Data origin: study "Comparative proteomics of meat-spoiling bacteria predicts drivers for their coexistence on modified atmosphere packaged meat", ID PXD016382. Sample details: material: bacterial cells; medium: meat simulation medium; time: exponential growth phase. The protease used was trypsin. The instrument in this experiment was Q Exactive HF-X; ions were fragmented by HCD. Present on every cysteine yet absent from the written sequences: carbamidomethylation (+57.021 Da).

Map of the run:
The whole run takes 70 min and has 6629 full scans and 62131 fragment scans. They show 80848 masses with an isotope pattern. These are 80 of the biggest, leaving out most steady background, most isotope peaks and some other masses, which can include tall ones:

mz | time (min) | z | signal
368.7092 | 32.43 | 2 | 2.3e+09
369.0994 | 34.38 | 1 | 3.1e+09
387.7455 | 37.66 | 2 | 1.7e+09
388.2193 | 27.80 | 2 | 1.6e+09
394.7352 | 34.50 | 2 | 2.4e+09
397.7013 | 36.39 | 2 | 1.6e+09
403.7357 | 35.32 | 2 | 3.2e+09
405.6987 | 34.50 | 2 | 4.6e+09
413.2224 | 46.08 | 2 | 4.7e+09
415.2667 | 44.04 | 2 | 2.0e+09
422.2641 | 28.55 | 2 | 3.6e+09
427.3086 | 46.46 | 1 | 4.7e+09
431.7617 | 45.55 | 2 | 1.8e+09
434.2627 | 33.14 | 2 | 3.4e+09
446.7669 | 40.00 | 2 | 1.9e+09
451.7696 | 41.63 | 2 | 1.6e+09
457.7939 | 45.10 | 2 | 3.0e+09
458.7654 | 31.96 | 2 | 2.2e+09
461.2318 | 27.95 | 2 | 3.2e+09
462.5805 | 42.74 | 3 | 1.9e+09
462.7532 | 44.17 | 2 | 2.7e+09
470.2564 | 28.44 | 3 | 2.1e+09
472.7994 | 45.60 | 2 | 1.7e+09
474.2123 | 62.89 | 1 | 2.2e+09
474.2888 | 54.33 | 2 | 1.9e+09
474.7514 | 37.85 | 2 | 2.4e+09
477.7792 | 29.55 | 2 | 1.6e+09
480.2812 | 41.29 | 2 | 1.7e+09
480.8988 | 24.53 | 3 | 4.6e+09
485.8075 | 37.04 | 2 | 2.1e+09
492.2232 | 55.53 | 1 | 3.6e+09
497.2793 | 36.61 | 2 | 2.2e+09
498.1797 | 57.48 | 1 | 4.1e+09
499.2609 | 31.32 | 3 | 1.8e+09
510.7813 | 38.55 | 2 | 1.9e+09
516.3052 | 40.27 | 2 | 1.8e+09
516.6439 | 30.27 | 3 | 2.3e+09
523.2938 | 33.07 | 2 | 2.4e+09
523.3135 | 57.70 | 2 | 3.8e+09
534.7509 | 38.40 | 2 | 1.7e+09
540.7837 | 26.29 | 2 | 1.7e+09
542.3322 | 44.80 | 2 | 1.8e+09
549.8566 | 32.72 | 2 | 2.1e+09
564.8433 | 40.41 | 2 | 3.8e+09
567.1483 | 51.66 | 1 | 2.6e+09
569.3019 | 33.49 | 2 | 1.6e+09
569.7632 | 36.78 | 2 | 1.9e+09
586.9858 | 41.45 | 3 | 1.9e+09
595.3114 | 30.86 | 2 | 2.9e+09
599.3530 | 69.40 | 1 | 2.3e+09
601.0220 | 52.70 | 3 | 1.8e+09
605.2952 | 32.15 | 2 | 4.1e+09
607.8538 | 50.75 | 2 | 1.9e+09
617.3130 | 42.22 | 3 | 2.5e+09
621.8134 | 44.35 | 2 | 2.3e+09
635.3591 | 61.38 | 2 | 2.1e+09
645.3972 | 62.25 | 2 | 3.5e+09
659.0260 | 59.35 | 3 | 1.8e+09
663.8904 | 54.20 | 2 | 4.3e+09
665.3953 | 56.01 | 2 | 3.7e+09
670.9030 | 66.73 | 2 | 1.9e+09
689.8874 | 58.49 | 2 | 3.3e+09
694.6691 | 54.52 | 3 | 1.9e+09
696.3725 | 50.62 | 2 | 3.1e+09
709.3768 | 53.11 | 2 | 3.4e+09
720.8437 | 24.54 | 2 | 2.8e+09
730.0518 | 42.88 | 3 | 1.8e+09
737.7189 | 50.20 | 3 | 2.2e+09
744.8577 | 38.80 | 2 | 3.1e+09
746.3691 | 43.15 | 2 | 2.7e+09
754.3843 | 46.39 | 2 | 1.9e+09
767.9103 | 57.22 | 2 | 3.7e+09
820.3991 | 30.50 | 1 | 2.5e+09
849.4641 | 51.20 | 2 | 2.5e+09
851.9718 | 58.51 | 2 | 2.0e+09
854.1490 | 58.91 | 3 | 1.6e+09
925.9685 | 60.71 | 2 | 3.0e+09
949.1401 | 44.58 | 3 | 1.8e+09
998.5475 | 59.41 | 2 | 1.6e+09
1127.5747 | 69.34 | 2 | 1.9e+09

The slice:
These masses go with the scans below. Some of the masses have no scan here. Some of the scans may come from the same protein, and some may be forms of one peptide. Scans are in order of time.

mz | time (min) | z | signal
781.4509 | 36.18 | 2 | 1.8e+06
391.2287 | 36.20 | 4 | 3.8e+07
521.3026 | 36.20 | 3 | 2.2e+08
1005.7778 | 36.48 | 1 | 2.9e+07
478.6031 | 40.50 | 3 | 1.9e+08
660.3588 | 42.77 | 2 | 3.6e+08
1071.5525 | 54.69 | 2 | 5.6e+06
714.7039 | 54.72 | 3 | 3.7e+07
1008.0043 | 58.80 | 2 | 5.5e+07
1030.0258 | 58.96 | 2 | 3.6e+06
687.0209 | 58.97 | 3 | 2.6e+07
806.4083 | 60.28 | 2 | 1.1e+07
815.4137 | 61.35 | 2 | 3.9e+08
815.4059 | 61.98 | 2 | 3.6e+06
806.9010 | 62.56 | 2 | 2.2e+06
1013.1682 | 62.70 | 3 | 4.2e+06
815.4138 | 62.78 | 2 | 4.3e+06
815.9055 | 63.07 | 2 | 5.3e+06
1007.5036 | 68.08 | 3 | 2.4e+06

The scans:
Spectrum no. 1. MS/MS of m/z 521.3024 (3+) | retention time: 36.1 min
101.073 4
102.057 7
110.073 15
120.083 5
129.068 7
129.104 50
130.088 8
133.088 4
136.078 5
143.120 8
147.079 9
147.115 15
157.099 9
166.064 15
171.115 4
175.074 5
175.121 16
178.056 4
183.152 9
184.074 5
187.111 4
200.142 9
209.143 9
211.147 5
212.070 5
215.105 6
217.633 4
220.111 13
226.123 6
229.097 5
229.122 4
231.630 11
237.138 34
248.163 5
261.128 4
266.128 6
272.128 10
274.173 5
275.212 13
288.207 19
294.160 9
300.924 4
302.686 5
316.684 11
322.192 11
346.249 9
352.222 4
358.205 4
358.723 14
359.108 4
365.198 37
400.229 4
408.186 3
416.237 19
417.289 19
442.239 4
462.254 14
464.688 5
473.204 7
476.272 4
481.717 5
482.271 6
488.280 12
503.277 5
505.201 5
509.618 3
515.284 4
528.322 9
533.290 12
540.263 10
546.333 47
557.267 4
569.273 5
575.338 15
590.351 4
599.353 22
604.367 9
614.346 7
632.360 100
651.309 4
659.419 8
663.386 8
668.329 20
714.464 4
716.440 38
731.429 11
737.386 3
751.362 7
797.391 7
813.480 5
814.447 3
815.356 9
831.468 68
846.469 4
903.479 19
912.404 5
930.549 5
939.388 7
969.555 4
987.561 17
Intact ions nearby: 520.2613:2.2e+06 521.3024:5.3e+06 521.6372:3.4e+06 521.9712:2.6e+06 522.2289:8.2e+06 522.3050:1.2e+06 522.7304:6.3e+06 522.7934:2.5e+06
Annotation: 147.115 [y1 +K], 275.212 [y2 +K], 346.249 [y3 +A], 417.289 [y4 +A], 546.333 [y5 +E], 659.419 [y6 +I], 716.440 [y7 +G], 358.723 [y7^2+], 831.468 [y8 +D], 416.237 [y8^2+], 987.561 [y10 +GV], 599.353 [y12^2+ +PL], 663.386 [y14^2+ +GA], 488.280 [y15^3+ +H], 237.138 [b2 +VH], 294.160 [b3 +G], 365.198 [b4 +A], 462.254 [b5 +P], 231.630 [b5^2+], 575.338 [b6 +L], 632.360 [b7 +G], 316.684 [b7^2+], 731.429 [b8 +V], 903.479 [b10 +DG], 129.104 [y1-H2O], 130.088 [y1-NH3], 528.322 [y5-H2O], 814.447 [y8-NH3], 969.555 [y10-H2O], 590.351 [y12-H2O^2+], 614.346 [b7-H2O], 209.143 [a2], 604.367 [a7], 101.073 [internal-GA-CO], 129.068 [internal-GA], 143.120 [internal-LG-CO], 157.099 [internal-GV], 171.115 [internal-LG], 183.152 [internal-PL-CO], 187.111 [internal-VD-CO], 200.142 [internal-AK], 211.147 [internal-PL], 215.105 [internal-VD], 226.123 [internal-GAP], 266.128 [internal-HGA], 272.128 [internal-GVD], 482.271 [internal-PLGVD], 102.057 [E immonium], 110.073 [H immonium]
Sequence: VHGAPLGVDGIEAAKK (confidence 99%)

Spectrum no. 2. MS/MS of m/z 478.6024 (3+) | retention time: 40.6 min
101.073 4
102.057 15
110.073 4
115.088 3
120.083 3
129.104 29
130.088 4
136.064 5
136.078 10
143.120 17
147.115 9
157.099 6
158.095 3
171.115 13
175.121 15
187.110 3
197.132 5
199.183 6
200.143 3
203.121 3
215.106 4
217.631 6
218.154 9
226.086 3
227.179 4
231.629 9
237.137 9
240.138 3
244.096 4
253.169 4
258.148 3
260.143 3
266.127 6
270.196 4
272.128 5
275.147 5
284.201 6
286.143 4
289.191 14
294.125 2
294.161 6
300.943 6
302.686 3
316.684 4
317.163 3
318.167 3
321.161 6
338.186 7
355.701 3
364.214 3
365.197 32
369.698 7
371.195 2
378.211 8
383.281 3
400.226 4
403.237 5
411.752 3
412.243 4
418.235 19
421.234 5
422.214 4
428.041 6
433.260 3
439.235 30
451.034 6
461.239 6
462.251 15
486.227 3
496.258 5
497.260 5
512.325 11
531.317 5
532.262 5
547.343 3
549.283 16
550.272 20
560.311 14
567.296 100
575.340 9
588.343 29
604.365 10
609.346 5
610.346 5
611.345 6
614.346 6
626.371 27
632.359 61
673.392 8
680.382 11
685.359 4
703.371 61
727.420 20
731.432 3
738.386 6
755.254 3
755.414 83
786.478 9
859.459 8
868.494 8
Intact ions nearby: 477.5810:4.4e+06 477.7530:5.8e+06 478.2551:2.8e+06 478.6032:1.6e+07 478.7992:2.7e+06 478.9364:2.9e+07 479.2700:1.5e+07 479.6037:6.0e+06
Relative to scan 1, the neutral mass is about 128.10 Da lighter. Shared peaks include that scan's b4, b5, b5^2+, b6, b7, b7^2+, b8 and y1. Moved by the same mass: that scan's y3 to 218.154 (y2 here), y4 to 289.191 (y3 here), y5 to 418.235 (y4 here), y6 to 531.317 (y5 here), y7 to 588.343 (y6 here).
Annotation: 147.115 [y1 +K], 218.154 [y2 +A], 289.191 [y3 +A], 418.235 [y4 +E], 531.317 [y5 +I], 588.343 [y6 +G], 703.371 [y7 +D], 859.459 [y9 +GV], 237.137 [b2 +VH], 294.161 [b3 +G], 365.197 [b4 +A], 462.251 [b5 +P], 231.629 [b5^2+], 575.340 [b6 +L], 632.359 [b7 +G], 316.684 [b7^2+], 731.432 [b8 +V], 129.104 [y1-H2O], 130.088 [y1-NH3], 200.143 [y2-H2O], 400.226 [y4-H2O], 685.359 [y7-H2O], 421.234 [y9-H2O^2+], 614.346 [b7-H2O], 547.343 [a6], 604.365 [a7], 266.127 [internal-HGA], 272.128 [internal-GVD], 286.143 [internal-DGI], 371.195 [internal-GIEA], 102.057 [E immonium], 110.073 [H immonium]
Sequence: VHGAPLGVDGIEAAK (confidence 99%)

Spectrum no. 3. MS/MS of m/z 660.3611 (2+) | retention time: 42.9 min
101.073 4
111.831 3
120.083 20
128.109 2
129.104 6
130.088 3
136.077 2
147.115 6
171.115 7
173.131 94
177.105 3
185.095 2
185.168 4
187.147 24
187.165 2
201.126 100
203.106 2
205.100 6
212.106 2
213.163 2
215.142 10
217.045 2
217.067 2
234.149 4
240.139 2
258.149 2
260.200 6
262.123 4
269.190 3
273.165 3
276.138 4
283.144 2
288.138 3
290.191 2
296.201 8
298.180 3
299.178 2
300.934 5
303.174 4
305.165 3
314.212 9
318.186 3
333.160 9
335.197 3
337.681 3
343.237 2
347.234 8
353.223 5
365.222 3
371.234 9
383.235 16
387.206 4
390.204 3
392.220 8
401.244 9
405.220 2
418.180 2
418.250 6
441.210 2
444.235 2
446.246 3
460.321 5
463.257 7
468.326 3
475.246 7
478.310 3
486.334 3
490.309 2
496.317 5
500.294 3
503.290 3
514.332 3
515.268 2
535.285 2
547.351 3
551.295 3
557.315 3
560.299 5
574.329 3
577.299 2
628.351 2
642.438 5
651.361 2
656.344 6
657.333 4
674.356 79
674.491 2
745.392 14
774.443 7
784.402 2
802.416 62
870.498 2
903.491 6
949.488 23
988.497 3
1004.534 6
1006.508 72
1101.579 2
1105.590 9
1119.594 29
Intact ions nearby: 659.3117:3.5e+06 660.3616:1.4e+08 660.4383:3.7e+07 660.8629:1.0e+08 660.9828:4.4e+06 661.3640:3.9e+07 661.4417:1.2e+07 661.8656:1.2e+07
Annotation: 147.115 [y1 +K], 234.149 [y2 +S], 335.197 [y3 +T], 392.220 [y4 +G], 463.257 [y5 +A], 577.299 [y6 +N], 674.356 [y7 +P], 337.681 [y7^2+], 745.392 [y8 +A], 802.416 [y9 +G], 949.488 [y10 +F], 475.246 [y10^2+], 1006.508 [y11 +G], 1119.594 [y12 +I], 560.299 [y12^2+], 201.126 [b2 +TV], 314.212 [b3 +I], 371.234 [b4 +G], 129.104 [y1-H2O], 130.088 [y1-NH3], 656.344 [y7-H2O], 657.333 [y7-NH3], 784.402 [y9-H2O], 988.497 [y11-H2O], 1101.579 [y12-H2O], 551.295 [y12-H2O^2+], 296.201 [b3-H2O], 353.223 [b4-H2O], 500.294 [b5-H2O], 557.315 [b6-H2O], 628.351 [b7-H2O], 173.131 [a2], 343.237 [a4], 651.361 [parent-H2O^2+], 171.115 [internal-IG], 177.105 [internal-GF-CO], 185.168 [internal-VI-CO], 205.100 [internal-GF], 212.106 [internal-PN], 213.163 [internal-VI], 262.123 [internal-GFG], 276.138 [internal-FGA], 283.144 [internal-APN], 318.186 [internal-IGF], 333.160 [internal-GFGA], 120.083 [F immonium]
Sequence: TVIGFGAPNAGTSK (confidence 99%)
Likely co-fragmented peptide: TLTTEVTALNEK, charge 2, m/z 660.37; its peaks: 215.142 [b2], 390.204 [y3], 503.290 [y4], 574.329 [y5], 774.443 [y7], 903.491 [y8], 1004.534 [y9], 1105.590 [y10]

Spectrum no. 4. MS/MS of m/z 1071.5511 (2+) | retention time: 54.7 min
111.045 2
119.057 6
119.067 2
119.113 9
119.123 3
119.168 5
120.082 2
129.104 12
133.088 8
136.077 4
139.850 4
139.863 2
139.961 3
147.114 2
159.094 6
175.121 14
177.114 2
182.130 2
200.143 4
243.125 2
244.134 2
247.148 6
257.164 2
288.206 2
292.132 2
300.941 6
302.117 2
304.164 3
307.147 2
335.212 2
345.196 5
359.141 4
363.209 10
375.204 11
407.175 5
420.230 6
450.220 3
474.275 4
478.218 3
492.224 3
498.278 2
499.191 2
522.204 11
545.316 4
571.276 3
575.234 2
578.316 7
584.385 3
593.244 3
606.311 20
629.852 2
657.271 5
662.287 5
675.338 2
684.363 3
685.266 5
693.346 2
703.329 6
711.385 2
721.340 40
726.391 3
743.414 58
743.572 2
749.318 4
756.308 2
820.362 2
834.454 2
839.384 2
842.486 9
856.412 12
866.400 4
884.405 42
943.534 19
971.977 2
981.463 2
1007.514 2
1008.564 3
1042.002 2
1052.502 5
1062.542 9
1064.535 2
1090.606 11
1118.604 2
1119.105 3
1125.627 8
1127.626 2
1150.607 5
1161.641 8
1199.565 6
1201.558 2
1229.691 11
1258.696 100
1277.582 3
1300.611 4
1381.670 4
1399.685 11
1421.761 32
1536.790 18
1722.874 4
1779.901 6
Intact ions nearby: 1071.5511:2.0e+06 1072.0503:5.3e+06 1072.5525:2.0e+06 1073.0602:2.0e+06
Annotation: 175.121 [y1 +R], 304.164 [y2 +E], 375.204 [y3 +A], 474.275 [y4 +V], 545.316 [y5 +A], 743.414 [y7 +PT], 842.486 [y8 +V], 943.534 [y9 +T], 1090.606 [y10 +F], 1161.641 [y11 +A], 1258.696 [y12 +P], 629.852 [y12^2+], 1421.761 [y13 +Y], 711.385 [y13^2+], 1536.790 [y14 +D], 1722.874 [y15 +W], 1779.901 [y16 +G], 971.977 [y17^2+ +Y], 200.143 [b2 +KA], 363.209 [b3 +Y], 420.230 [b4 +G], 606.311 [b5 +W], 721.340 [b6 +D], 884.405 [b7 +Y], 981.463 [b8 +P], 1052.502 [b9 +A], 1199.565 [b10 +F], 1300.611 [b11 +T], 1399.685 [b12 +V], 726.391 [y7-NH3], 182.130 [b2-H2O], 345.196 [b3-H2O], 703.329 [b6-H2O], 866.400 [b7-H2O], 1381.670 [b12-H2O], 335.212 [a3], 578.316 [a5], 693.346 [a6], 856.412 [a7], 1062.542 [parent-H2O^2+], 292.132 [internal-AYG], 302.117 [internal-WD], 359.141 [internal-GWD], 407.175 [internal-YGW], 478.218 [internal-AYGW], 522.204 [internal-YGWD], 120.082 [F immonium], 136.077 [Y immonium], 159.094 [W immonium]
Sequence: KAYGWDYPAFTVPTAVAER (confidence 99%)

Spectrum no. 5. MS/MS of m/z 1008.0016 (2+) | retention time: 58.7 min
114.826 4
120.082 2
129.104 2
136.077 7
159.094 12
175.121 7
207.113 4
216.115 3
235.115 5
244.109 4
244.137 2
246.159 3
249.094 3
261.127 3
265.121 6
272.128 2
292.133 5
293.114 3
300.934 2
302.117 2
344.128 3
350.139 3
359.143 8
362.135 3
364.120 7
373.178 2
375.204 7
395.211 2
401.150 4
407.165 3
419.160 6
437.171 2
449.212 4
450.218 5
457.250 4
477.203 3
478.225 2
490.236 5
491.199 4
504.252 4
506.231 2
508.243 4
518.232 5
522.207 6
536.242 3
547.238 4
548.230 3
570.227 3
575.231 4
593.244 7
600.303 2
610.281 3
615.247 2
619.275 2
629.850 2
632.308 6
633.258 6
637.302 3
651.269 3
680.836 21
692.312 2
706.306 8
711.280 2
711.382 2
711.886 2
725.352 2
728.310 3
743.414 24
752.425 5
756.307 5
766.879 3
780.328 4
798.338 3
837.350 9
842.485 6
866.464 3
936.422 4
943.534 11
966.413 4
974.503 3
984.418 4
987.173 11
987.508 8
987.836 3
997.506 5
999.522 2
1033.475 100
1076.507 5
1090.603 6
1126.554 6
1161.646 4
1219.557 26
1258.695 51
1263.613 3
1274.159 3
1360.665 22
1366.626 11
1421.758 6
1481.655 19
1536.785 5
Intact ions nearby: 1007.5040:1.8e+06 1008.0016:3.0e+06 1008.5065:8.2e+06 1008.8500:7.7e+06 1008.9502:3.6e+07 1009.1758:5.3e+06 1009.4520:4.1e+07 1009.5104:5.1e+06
Annotation: 175.121 [y1 +R], 375.204 [y3 +AE], 743.414 [y7], 842.485 [y8 +V], 943.534 [y9 +T], 1090.603 [y10 +F], 1161.646 [y11 +A], 1258.695 [y12 +P], 629.850 [y12^2+], 1421.758 [y13 +Y], 711.382 [y13^2+], 1536.785 [y14 +D], 292.133 [b3 +AYG], 593.244 [b5 +WD], 756.307 [b6 +Y], 457.250 [y4-NH3], 575.231 [b5-H2O], 207.113 [a2], 728.310 [a6], 522.207 [internal-YGWD], 120.082 [F immonium], 136.077 [Y immonium], 159.094 [W immonium], 711.886 [y13^2+ iso1]
Sequence: AYGWDYPAFTVPTAVAER at M+1 (confidence 99%)

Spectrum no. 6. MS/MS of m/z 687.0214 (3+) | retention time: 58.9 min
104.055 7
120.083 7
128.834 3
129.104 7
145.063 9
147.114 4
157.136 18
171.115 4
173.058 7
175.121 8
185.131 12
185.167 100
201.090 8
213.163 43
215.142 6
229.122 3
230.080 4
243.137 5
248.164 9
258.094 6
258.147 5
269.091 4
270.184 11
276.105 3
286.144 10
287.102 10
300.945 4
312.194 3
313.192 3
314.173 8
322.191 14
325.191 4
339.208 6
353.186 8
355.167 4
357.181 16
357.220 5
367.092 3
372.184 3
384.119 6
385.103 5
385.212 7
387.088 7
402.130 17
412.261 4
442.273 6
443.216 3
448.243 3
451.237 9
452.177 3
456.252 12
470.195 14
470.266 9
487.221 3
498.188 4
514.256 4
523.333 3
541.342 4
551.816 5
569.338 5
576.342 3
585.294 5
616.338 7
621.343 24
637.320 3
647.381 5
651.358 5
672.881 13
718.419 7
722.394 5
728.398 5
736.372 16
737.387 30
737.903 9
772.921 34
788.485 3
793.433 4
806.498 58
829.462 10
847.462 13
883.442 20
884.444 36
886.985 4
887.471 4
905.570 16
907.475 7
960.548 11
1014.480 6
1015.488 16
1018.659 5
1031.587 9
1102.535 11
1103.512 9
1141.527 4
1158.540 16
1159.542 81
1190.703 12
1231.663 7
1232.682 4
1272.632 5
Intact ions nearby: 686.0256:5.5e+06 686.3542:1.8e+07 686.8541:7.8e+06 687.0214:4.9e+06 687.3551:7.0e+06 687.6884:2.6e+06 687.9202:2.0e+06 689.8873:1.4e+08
Annotation: 147.114 [y1 +K], 248.164 [y2 +T], 448.243 [y4 +AE], 576.342 [y5 +K], 647.381 [y6 +A], 718.419 [y7 +A], 847.462 [y8 +E], 960.548 [y9 +I], 1031.587 [y10 +A], 551.816 [y11^2+ +A], 1231.663 [y12 +E], 616.338 [y12^2+], 672.881 [y13^2+ +I], 772.921 [y15^2+ +AE], 829.462 [y16^2+ +L], 886.985 [y17^2+ +D], 173.058 [b2 +DG], 287.102 [b3 +N], 402.130 [b4 +D], 129.104 [y1-H2O], 728.398 [y14-H2O^2+], 269.091 [b3-H2O], 384.119 [b4-H2O], 385.103 [b4-NH3], 498.188 [b5-NH3], 145.063 [a2], 314.173 [internal-LAE], 372.184 [internal-EIE], 385.212 [internal-IEAA], 443.216 [internal-AEIE]
Sequence: DGNDLAEIEAAIEAAKAETK (confidence 99%)
Likely co-fragmented peptide: VLGSMFDGIEFR, charge 2, m/z 685.85; its peaks: 175.121 [y1], 213.163 [b2], 270.184 [b3], 322.191 [y2], 357.220 [b4], 451.237 [y3], 621.343 [y5], 736.372 [y6], 883.442 [y7], 1014.480 [y8], 1158.540 [y10]

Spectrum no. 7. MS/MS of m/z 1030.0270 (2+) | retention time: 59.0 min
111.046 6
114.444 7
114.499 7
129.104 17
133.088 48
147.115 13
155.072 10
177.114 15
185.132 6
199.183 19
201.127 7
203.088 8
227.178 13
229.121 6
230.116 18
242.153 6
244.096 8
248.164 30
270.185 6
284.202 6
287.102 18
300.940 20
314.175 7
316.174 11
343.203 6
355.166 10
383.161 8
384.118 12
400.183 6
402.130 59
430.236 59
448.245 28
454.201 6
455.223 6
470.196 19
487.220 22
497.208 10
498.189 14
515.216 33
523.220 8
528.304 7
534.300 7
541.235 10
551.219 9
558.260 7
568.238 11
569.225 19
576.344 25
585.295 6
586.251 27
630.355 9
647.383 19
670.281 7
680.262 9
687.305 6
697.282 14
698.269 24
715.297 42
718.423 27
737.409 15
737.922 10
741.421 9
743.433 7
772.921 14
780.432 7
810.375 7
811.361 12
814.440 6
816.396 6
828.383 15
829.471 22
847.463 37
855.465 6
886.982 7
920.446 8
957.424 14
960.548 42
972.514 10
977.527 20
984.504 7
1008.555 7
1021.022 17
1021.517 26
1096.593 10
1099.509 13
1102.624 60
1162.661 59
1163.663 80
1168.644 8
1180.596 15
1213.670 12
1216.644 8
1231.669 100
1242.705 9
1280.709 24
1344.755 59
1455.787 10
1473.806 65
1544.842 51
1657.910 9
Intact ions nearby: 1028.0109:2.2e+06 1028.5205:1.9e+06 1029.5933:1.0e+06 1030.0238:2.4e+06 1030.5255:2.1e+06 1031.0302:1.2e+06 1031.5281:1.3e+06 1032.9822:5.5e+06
Same neutral mass as scan 6, at another charge and at about the same time. The peaks in common include that scan's y6, y7, y8, y9, y12, y15^2+, y16^2+ and y17^2+.
Annotation: 147.115 [y1 +K], 248.164 [y2 +T], 448.245 [y4 +AE], 576.344 [y5 +K], 647.383 [y6 +A], 718.423 [y7 +A], 847.463 [y8 +E], 960.548 [y9 +I], 1102.624 [y11 +AA], 1231.669 [y12 +E], 1344.755 [y13 +I], 1473.806 [y14 +E], 737.409 [y14^2+], 1544.842 [y15 +A], 772.921 [y15^2+], 1657.910 [y16 +L], 829.471 [y16^2+], 886.982 [y17^2+ +D], 972.514 [y19^2+ +GN], 287.102 [b3 +DGN], 402.130 [b4 +D], 515.216 [b5 +L], 586.251 [b6 +A], 715.297 [b7 +E], 828.383 [b8 +I], 957.424 [b9 +E], 1099.509 [b11 +AA], 129.104 [y1-H2O], 430.236 [y4-H2O], 630.355 [y6-NH3], 1213.670 [y12-H2O], 1455.787 [y14-H2O], 384.118 [b4-H2O], 497.208 [b5-H2O], 498.189 [b5-NH3], 568.238 [b6-H2O], 569.225 [b6-NH3], 697.282 [b7-H2O], 698.269 [b7-NH3], 810.375 [b8-H2O], 811.361 [b8-NH3], 487.220 [a5], 558.260 [a6], 687.305 [a7], 1021.022 [parent-H2O^2+], 1021.517 [parent-NH3^2+], 185.132 [internal-LA], 201.127 [internal-DL-CO], 229.121 [internal-DL], 314.175 [internal-LAE]
Sequence: DGNDLAEIEAAIEAAKAETK (confidence 99%)

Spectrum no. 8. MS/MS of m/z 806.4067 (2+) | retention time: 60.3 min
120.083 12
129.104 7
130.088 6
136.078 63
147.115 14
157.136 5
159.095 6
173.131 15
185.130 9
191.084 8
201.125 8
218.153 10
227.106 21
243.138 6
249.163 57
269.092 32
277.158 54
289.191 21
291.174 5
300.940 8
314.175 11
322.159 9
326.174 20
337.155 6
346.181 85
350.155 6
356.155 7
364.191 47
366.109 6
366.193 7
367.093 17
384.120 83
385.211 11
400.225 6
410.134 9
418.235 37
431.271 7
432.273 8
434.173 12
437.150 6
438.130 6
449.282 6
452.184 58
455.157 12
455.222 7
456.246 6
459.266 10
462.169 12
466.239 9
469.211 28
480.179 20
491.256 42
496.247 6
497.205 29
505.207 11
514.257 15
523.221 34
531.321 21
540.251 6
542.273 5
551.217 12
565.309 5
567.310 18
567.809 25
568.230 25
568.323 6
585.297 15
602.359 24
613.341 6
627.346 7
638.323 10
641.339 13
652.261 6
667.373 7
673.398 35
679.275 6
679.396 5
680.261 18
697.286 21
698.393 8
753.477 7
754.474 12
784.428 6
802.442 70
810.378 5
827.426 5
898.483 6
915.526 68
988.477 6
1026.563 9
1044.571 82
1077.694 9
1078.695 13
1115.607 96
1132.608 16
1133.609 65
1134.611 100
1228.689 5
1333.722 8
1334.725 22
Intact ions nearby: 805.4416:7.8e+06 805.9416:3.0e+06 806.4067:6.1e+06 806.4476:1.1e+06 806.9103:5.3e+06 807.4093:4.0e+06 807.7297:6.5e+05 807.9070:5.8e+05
Annotation: 147.115 [y1 +K], 218.153 [y2 +A], 289.191 [y3 +A], 418.235 [y4 +E], 531.321 [y5 +I], 602.359 [y6 +A], 673.398 [y7 +A], 802.442 [y8 +E], 915.526 [y9 +I], 1044.571 [y10 +E], 1115.607 [y11 +A], 1228.689 [y12 +L], 269.092 [b3 +D[-18.0106]GN], 384.120 [b4 +D], 497.205 [b5 +L], 697.286 [b7 +AE], 810.378 [b8 +I], 129.104 [y1-H2O], 130.088 [y1-NH3], 201.125 [y2-NH3], 400.225 [y4-H2O], 784.428 [y8-H2O], 1026.563 [y10-H2O], 366.109 [b4-H2O], 367.093 [b4-NH3], 480.179 [b5-NH3], 551.217 [b6-NH3], 679.275 [b7-H2O], 680.261 [b7-NH3], 469.211 [a5], 157.136 [internal-LA-CO], 185.130 [internal-LA], 243.138 [internal-EI], 314.175 [internal-LAE], 385.211 [internal-IEAA]
Sequence: D[-18.0106]GNDLAEIEAAIEAAK (confidence 75%); or DGND[-18.0106]LAEIEAAIEAAK (confidence 10%)

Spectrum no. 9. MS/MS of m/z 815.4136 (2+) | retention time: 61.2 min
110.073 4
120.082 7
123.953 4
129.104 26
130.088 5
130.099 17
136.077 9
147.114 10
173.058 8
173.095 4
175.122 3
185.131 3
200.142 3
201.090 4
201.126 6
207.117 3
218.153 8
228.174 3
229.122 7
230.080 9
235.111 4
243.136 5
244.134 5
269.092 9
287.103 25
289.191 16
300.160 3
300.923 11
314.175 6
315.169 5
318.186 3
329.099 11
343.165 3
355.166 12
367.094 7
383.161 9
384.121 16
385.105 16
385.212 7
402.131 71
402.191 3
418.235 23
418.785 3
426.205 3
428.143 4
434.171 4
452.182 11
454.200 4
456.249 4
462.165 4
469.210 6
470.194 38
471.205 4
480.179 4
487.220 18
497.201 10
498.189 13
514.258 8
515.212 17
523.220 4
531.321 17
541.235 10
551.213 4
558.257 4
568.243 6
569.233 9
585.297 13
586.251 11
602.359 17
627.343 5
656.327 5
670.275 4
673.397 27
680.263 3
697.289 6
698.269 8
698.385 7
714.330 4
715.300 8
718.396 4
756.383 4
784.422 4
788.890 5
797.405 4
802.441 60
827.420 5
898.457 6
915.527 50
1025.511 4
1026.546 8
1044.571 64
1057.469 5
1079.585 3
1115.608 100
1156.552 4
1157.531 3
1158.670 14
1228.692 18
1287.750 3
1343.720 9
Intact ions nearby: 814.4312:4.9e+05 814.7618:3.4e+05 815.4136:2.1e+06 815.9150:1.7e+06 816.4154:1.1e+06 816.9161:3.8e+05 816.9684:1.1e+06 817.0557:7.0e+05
Against scan 7, the neutral mass is about 429.23 Da lighter. Shared peaks include that scan's b3, b4, b5, b6, b7 and y1. Moved by the same mass: that scan's y6 to 218.153 (y2 here), y7 to 289.191 (y3 here), y8 to 418.235 (y4 here), y9 to 531.321 (y5 here), y11 to 673.397 (y7 here).
Annotation: 147.114 [y1 +K], 218.153 [y2 +A], 289.191 [y3 +A], 418.235 [y4 +E], 531.321 [y5 +I], 602.359 [y6 +A], 673.397 [y7 +A], 802.441 [y8 +E], 915.527 [y9 +I], 1044.571 [y10 +E], 1115.608 [y11 +A], 1228.692 [y12 +L], 1343.720 [y13 +D], 173.058 [b2 +DG], 287.103 [b3 +N], 402.131 [b4 +D], 515.212 [b5 +L], 586.251 [b6 +A], 715.300 [b7 +E], 129.104 [y1-H2O], 130.088 [y1-NH3], 200.142 [y2-H2O], 201.126 [y2-NH3], 269.092 [b3-H2O], 384.121 [b4-H2O], 385.105 [b4-NH3], 497.201 [b5-H2O], 498.189 [b5-NH3], 568.243 [b6-H2O], 569.233 [b6-NH3], 697.289 [b7-H2O], 698.269 [b7-NH3], 487.220 [a5], 558.257 [a6], 173.095 [internal-AE-CO], 185.131 [internal-LA], 201.090 [internal-AE], 229.122 [internal-DL], 230.080 [internal-ND], 243.136 [internal-EI], 300.160 [internal-DLA], 314.175 [internal-LAE], 343.165 [internal-NDL], 385.212 [internal-IEAA]
Sequence: DGNDLAEIEAAIEAAK (confidence 99%)

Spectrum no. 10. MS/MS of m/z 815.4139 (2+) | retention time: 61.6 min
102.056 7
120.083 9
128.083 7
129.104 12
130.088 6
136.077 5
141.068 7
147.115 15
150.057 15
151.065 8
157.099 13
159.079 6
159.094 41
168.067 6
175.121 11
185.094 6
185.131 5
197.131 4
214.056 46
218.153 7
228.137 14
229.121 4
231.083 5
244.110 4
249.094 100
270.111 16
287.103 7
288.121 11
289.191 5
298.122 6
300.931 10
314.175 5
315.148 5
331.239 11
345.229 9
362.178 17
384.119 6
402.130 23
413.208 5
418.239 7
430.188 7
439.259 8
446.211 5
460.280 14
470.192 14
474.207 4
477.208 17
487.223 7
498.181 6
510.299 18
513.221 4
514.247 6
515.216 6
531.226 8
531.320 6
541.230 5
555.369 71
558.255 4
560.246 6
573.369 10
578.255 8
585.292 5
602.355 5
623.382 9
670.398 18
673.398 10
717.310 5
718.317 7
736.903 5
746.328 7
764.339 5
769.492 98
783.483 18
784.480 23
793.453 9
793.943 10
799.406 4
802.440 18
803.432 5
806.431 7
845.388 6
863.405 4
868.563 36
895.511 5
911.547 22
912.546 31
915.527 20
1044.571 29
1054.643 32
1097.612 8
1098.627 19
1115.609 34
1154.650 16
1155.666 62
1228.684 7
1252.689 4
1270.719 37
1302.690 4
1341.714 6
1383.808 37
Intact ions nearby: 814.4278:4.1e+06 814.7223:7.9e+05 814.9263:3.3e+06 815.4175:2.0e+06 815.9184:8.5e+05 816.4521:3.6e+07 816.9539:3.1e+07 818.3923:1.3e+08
Same precursor as scan 9 and at about the same time. The peaks in common include scan 9's y5, y6, y7, y8, y9, y10, y11 and y12.
Annotation: 147.115 [y1 +K], 218.153 [y2 +A], 289.191 [y3 +A], 418.239 [y4 +E], 531.320 [y5 +I], 602.355 [y6 +A], 673.398 [y7 +A], 802.440 [y8 +E], 915.527 [y9 +I], 1044.571 [y10 +E], 1115.609 [y11 +A], 1228.684 [y12 +L], 287.103 [b3 +DGN], 402.130 [b4 +D], 515.216 [b5 +L], 129.104 [y1-H2O], 130.088 [y1-NH3], 384.119 [b4-H2O], 487.223 [a5], 102.056 [E immonium]
Sequence: DGNDLAEIEAAIEAAK (confidence 90%)
Likely co-fragmented peptide: ASEWGWQIDPLGLR, charge 2, m/z 814.43; its peaks: 159.079 [b2], 175.121 [y1], 288.121 [b3], 345.229 [y3], 474.207 [b4], 531.226 [b5], 555.369 [y5], 670.398 [y6], 717.310 [b6], 783.483 [y7], 911.547 [y8], 1154.650 [y10]

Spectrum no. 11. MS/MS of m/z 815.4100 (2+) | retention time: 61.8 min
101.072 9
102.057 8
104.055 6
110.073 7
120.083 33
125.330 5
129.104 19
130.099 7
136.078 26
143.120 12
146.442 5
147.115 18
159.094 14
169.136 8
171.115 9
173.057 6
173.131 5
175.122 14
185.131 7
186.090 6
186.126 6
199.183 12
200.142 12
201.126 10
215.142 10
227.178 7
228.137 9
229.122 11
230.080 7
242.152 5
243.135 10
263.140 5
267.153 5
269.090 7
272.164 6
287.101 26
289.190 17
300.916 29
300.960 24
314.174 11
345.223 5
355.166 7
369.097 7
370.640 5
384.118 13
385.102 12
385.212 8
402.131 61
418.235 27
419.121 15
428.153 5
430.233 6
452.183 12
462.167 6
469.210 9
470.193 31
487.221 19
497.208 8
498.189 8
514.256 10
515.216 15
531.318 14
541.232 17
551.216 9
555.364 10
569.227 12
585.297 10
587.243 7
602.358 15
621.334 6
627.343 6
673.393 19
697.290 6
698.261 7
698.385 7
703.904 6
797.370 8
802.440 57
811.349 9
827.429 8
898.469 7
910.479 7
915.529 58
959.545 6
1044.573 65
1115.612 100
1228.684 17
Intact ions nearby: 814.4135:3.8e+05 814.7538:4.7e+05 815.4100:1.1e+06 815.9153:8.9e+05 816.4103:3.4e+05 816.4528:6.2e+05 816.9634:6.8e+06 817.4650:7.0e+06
Same precursor as scan 9. Shared peaks include scan 9's y5, y6, y7, y8, y9, y10, y11 and y12.
Annotation: 147.115 [y1 +K], 289.190 [y3 +AA], 418.235 [y4 +E], 531.318 [y5 +I], 602.358 [y6 +A], 673.393 [y7 +A], 802.440 [y8 +E], 915.529 [y9 +I], 1044.573 [y10 +E], 1115.612 [y11 +A], 1228.684 [y12 +L], 173.057 [b2 +DG], 287.101 [b3 +N], 402.131 [b4 +D], 515.216 [b5 +L], 129.104 [y1-H2O], 200.142 [y2-H2O], 201.126 [y2-NH3], 272.164 [y3-NH3], 269.090 [b3-H2O], 384.118 [b4-H2O], 385.102 [b4-NH3], 497.208 [b5-H2O], 498.189 [b5-NH3], 569.227 [b6-NH3], 697.290 [b7-H2O], 698.261 [b7-NH3], 811.349 [b8-NH3], 487.221 [a5], 185.131 [internal-LA], 215.142 [internal-EI-CO], 229.122 [internal-DL], 230.080 [internal-ND], 243.135 [internal-EI], 314.174 [internal-LAE], 385.212 [internal-IEAA], 102.057 [E immonium]
Sequence: DGNDLAEIEAAIEAAK (confidence 95%)

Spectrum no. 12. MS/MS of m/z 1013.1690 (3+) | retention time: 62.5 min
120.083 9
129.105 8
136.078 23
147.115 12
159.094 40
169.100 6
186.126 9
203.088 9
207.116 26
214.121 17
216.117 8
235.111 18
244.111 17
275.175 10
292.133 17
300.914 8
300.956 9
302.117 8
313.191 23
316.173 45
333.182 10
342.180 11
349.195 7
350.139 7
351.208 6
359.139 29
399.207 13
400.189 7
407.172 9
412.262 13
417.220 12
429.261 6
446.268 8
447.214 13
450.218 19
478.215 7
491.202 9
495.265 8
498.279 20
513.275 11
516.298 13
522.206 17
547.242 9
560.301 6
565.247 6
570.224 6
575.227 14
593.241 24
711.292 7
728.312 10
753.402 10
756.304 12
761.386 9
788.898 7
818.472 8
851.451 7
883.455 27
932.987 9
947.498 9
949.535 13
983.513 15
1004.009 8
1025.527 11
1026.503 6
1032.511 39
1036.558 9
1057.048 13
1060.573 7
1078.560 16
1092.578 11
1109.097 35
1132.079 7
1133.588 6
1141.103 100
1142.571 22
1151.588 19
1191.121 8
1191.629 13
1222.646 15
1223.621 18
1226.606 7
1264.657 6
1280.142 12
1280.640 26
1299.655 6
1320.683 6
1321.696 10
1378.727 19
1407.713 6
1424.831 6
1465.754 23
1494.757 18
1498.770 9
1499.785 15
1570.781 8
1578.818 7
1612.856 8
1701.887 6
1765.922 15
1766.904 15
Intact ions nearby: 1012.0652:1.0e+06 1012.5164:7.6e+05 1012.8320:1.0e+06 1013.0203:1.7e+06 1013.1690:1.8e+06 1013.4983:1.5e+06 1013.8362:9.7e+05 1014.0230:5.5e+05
Annotation: 147.115 [y1 +K], 275.175 [y2 +Q], 883.455 [y15^2+], 932.987 [y16^2+ +V], 983.513 [y17^2+ +T], 1057.048 [y18^2+ +F], 1092.578 [y19^2+ +A], 1141.103 [y20^2+ +P], 1280.142 [y22^2+ +DY], 235.111 [b2 +AY], 292.133 [b3 +G], 478.215 [b4 +W], 593.241 [b5 +D], 756.304 [b6 +Y], 129.105 [y1-H2O], 851.451 [y15-CH4SO^2+], 1060.573 [y19-CH4SO^2+], 1109.097 [y20-CH4SO^2+], 575.227 [b5-H2O], 207.116 [a2], 450.218 [a4], 565.247 [a5], 728.312 [a6], 359.139 [internal-GWD], 417.220 [internal-PAFT], 522.206 [internal-YGWD], 120.083 [F immonium], 136.078 [Y immonium], 159.094 [W immonium], 1280.640 [y22^2+ iso1]
Sequence: AYGWDYPAFTVPTAVAERFEETM[+15.9949]IQK at M+1 (confidence 90%)

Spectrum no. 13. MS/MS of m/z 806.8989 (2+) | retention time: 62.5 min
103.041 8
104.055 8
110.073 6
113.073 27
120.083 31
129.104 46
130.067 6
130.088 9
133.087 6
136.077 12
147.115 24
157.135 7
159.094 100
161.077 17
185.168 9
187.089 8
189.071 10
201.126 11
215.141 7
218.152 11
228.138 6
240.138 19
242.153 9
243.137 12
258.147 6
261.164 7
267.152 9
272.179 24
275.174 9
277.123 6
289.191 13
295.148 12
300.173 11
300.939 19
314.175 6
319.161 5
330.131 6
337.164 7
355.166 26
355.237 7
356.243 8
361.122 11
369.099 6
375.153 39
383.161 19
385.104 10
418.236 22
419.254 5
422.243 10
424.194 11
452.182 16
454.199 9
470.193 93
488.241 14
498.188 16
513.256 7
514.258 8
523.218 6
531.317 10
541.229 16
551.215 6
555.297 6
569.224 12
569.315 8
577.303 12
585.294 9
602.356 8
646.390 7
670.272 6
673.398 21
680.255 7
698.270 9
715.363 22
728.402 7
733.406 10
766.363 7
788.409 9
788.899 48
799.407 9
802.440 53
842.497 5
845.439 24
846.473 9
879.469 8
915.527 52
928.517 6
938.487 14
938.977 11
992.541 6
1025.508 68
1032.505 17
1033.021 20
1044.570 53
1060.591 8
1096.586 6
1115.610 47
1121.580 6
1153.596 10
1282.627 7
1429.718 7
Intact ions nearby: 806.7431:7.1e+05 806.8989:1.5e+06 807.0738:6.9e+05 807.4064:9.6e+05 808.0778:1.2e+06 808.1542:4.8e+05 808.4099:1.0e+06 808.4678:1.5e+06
Compared with scan 11, the neutral mass is about 17.02 Da lighter. Recurring here: scan 11's y4, y5, y6, y7, y8, y9, y10 and y11. Moved by the same mass: that scan's b4 to 385.104, b5 to 498.188.
Annotation: 147.115 [y1 +K], 218.152 [y2 +A], 289.191 [y3 +A], 418.236 [y4 +E], 531.317 [y5 +I], 602.356 [y6 +A], 673.398 [y7 +A], 802.440 [y8 +E], 915.527 [y9 +I], 1044.570 [y10 +E], 1115.610 [y11 +A], 385.104 [b4], 498.188 [b5 +L], 569.224 [b6 +A], 698.270 [b7 +E], 129.104 [y1-H2O], 130.088 [y1-NH3], 201.126 [y2-NH3], 551.215 [b6-H2O], 680.255 [b7-H2O], 470.193 [a5], 541.229 [a6], 670.272 [a7], 314.175 [internal-LAE], 383.161 [internal-GN[-17.0265]DL]
Sequence: DGN[-17.0265]DLAEIEAAIEAAK (confidence 70%)

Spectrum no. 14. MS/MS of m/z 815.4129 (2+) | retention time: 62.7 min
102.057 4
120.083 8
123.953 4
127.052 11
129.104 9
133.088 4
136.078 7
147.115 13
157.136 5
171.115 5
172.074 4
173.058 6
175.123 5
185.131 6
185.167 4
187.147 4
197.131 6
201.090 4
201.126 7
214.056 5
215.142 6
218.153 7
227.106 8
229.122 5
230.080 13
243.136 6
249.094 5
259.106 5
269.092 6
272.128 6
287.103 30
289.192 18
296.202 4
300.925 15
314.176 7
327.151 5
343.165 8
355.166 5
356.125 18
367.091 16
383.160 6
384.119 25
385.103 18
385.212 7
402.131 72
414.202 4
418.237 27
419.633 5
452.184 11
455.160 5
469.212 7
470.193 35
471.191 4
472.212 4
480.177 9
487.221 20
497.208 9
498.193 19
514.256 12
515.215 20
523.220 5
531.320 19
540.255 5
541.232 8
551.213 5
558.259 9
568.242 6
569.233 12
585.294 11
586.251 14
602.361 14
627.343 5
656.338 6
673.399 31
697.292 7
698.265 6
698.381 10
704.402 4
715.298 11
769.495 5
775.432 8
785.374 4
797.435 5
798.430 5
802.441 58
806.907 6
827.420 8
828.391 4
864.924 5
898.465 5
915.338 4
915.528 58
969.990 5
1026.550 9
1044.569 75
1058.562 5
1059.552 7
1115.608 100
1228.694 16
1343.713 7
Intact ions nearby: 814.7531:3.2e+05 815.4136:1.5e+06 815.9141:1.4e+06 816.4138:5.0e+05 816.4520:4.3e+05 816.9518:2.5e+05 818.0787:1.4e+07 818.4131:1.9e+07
The same precursor as scan 9, but 2 min later. The peaks in common include scan 9's y6, y7, y8, y9, y10, y11, y12 and y13.
Annotation: 147.115 [y1 +K], 218.153 [y2 +A], 289.192 [y3 +A], 418.237 [y4 +E], 531.320 [y5 +I], 602.361 [y6 +A], 673.399 [y7 +A], 802.441 [y8 +E], 915.528 [y9 +I], 1044.569 [y10 +E], 1115.608 [y11 +A], 1228.694 [y12 +L], 1343.713 [y13 +D], 173.058 [b2 +DG], 287.103 [b3 +N], 402.131 [b4 +D], 515.215 [b5 +L], 586.251 [b6 +A], 715.298 [b7 +E], 828.391 [b8 +I], 129.104 [y1-H2O], 201.126 [y2-NH3], 269.092 [b3-H2O], 384.119 [b4-H2O], 385.103 [b4-NH3], 497.208 [b5-H2O], 498.193 [b5-NH3], 568.242 [b6-H2O], 569.233 [b6-NH3], 697.292 [b7-H2O], 698.265 [b7-NH3], 259.106 [a3], 487.221 [a5], 558.259 [a6], 806.907 [parent-NH3^2+], 157.136 [internal-LA-CO], 172.074 [internal-GN], 185.131 [internal-LA], 201.090 [internal-AE], 215.142 [internal-EI-CO], 229.122 [internal-DL], 230.080 [internal-ND], 243.136 [internal-EI], 272.128 [internal-EAA], 314.176 [internal-LAE], 343.165 [internal-NDL], 385.212 [internal-IEAA], 414.202 [internal-NDLA], 102.057 [E immonium]
Sequence: DGNDLAEIEAAIEAAK (confidence 99%)

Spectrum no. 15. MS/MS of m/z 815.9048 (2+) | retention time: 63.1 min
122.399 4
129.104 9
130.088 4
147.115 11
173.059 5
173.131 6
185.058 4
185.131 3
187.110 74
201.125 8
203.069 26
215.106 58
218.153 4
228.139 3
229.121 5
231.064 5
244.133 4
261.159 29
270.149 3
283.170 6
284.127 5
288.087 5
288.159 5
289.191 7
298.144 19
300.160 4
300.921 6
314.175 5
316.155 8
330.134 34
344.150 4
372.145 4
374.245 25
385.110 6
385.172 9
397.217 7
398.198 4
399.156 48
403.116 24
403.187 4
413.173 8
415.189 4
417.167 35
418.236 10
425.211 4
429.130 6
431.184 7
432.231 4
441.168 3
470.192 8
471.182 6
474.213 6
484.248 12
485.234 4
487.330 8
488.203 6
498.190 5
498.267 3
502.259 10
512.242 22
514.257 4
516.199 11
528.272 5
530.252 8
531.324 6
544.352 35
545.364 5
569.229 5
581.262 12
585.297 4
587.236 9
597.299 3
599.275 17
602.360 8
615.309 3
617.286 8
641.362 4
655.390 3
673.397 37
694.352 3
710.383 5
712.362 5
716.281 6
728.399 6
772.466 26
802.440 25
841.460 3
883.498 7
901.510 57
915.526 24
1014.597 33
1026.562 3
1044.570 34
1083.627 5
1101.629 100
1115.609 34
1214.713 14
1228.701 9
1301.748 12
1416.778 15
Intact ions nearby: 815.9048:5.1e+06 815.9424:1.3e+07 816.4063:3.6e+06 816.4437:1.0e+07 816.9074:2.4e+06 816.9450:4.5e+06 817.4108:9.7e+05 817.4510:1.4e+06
Against scan 10, this peptide measures about 0.98 Da heavier. Shared peaks include that scan's y5, y6, y7, y8, y9, y10, y11 and y12. Moved by the same mass: scan 10's b3 to 288.087, b4 to 403.116, b5 to 516.199.
Annotation: 147.115 [y1 +K], 218.153 [y2 +A], 289.191 [y3 +A], 418.236 [y4 +E], 531.324 [y5 +I], 602.360 [y6 +A], 673.397 [y7 +A], 802.440 [y8 +E], 915.526 [y9 +I], 1044.570 [y10 +E], 1115.609 [y11 +A], 1228.701 [y12 +L], 173.059 [b2 +DG], 288.087 [b3 +N[+0.9840]], 403.116 [b4 +D], 516.199 [b5 +L], 587.236 [b6 +A], 716.281 [b7 +E], 129.104 [y1-H2O], 130.088 [y1-NH3], 201.125 [y2-NH3], 655.390 [y7-H2O], 1026.562 [y10-H2O], 498.190 [b5-H2O], 569.229 [b6-H2O], 488.203 [a5], 300.160 [internal-DLA], 314.175 [internal-LAE], 344.150 [internal-N[+0.9840]DL], 415.189 [internal-N[+0.9840]DLA]
Sequence: DGN[+0.9840]DLAEIEAAIEAAK (confidence 99%)

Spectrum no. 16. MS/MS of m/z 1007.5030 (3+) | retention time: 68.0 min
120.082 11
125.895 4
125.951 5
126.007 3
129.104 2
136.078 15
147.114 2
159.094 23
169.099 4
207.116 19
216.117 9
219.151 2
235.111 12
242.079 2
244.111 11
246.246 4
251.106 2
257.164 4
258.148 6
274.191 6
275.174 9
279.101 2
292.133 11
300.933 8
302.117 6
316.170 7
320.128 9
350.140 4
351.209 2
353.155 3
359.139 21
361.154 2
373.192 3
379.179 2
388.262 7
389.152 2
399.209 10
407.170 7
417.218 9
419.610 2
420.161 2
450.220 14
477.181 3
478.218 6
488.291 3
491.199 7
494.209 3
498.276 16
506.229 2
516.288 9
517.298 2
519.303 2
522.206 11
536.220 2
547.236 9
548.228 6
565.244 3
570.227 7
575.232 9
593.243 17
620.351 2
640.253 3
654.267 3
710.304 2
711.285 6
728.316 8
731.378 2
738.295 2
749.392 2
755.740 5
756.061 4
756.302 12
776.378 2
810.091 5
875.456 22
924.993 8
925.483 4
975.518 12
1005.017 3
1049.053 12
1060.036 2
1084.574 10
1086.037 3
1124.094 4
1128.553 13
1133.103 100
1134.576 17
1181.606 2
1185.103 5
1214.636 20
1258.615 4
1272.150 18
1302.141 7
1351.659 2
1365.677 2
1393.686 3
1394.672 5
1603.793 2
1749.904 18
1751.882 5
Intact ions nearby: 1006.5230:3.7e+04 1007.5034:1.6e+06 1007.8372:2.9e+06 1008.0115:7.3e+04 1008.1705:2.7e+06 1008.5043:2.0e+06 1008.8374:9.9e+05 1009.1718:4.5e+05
Annotation: 147.114 [y1 +K], 275.174 [y2 +Q], 388.262 [y3 +I], 519.303 [y4 +M], 620.351 [y5 +T], 749.392 [y6 +E], 1181.606 [y9 +RFE], 1749.904 [y15], 875.456 [y15^2+], 924.993 [y16^2+ +V], 975.518 [y17^2+ +T], 1049.053 [y18^2+ +F], 1084.574 [y19^2+ +A], 1133.103 [y20^2+ +P], 1214.636 [y21^2+ +Y], 1272.150 [y22^2+ +D], 1393.686 [y24^2+ +GW], 235.111 [b2 +AY], 292.133 [b3 +G], 478.218 [b4 +W], 593.243 [b5 +D], 756.302 [b6 +Y], 129.104 [y1-H2O], 257.164 [y2-H2O], 258.148 [y2-NH3], 731.378 [y6-H2O], 1124.094 [y20-H2O^2+], 575.232 [b5-H2O], 738.295 [b6-H2O], 207.116 [a2], 450.220 [a4], 565.244 [a5], 728.316 [a6], 169.099 [internal-PA], 216.117 [internal-GW-CO], 244.111 [internal-GW], 251.106 [internal-DY-CO], 279.101 [internal-DY], 302.117 [internal-WD], 316.170 [internal-PAF], 359.139 [internal-GWD], 373.192 [internal-MIQ], 417.218 [internal-PAFT], 516.288 [internal-PAFTV], 522.206 [internal-YGWD], 120.082 [F immonium], 136.078 [Y immonium], 159.094 [W immonium]
Sequence: AYGWDYPAFTVPTAVAERFEETMIQK (confidence 99%)

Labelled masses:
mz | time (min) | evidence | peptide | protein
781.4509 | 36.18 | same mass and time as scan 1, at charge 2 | VHGAPLGVDGIEAAKK | tkt
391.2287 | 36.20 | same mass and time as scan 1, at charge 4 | VHGAPLGVDGIEAAKK | tkt
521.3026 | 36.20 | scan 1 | VHGAPLGVDGIEAAKK | tkt
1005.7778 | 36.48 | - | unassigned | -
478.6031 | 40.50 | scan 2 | VHGAPLGVDGIEAAK | tkt
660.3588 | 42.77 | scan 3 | TVIGFGAPNAGTSK | tkt
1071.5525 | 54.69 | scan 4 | KAYGWDYPAFTVPTAVAER | tkt
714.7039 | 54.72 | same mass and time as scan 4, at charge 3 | KAYGWDYPAFTVPTAVAER | tkt
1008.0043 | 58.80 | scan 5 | AYGWDYPAFTVPTAVAER at M+1 | tkt
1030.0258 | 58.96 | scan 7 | DGNDLAEIEAAIEAAKAETK | tkt
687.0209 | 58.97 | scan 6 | DGNDLAEIEAAIEAAKAETK | tkt
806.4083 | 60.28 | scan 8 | D[-18.0106]GNDLAEIEAAIEAAK (site uncertain) | tkt
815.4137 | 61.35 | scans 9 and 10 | DGNDLAEIEAAIEAAK | tkt
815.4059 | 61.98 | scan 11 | DGNDLAEIEAAIEAAK | tkt
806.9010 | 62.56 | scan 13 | DGN[-17.0265]DLAEIEAAIEAAK (uncertain) | tkt, if the peptide is right
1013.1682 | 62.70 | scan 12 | AYGWDYPAFTVPTAVAERFEETM[+15.9949]IQK at M+1 | tkt
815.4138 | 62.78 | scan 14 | DGNDLAEIEAAIEAAK | tkt
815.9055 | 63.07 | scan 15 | DGN[+0.9840]DLAEIEAAIEAAK | tkt
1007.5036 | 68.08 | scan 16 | AYGWDYPAFTVPTAVAERFEETMIQK | tkt

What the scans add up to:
- Scans 1, 2, 3, 4, 5, 6, 7, 8, 9, 10, 11, 12, 14, 15 and 16: 8 peptides of Transketolase (tkt, A0AAW9JZU0). These scans cover residues 219-238 and 247-302 of its 663 residues. Scan 13 may belong here too.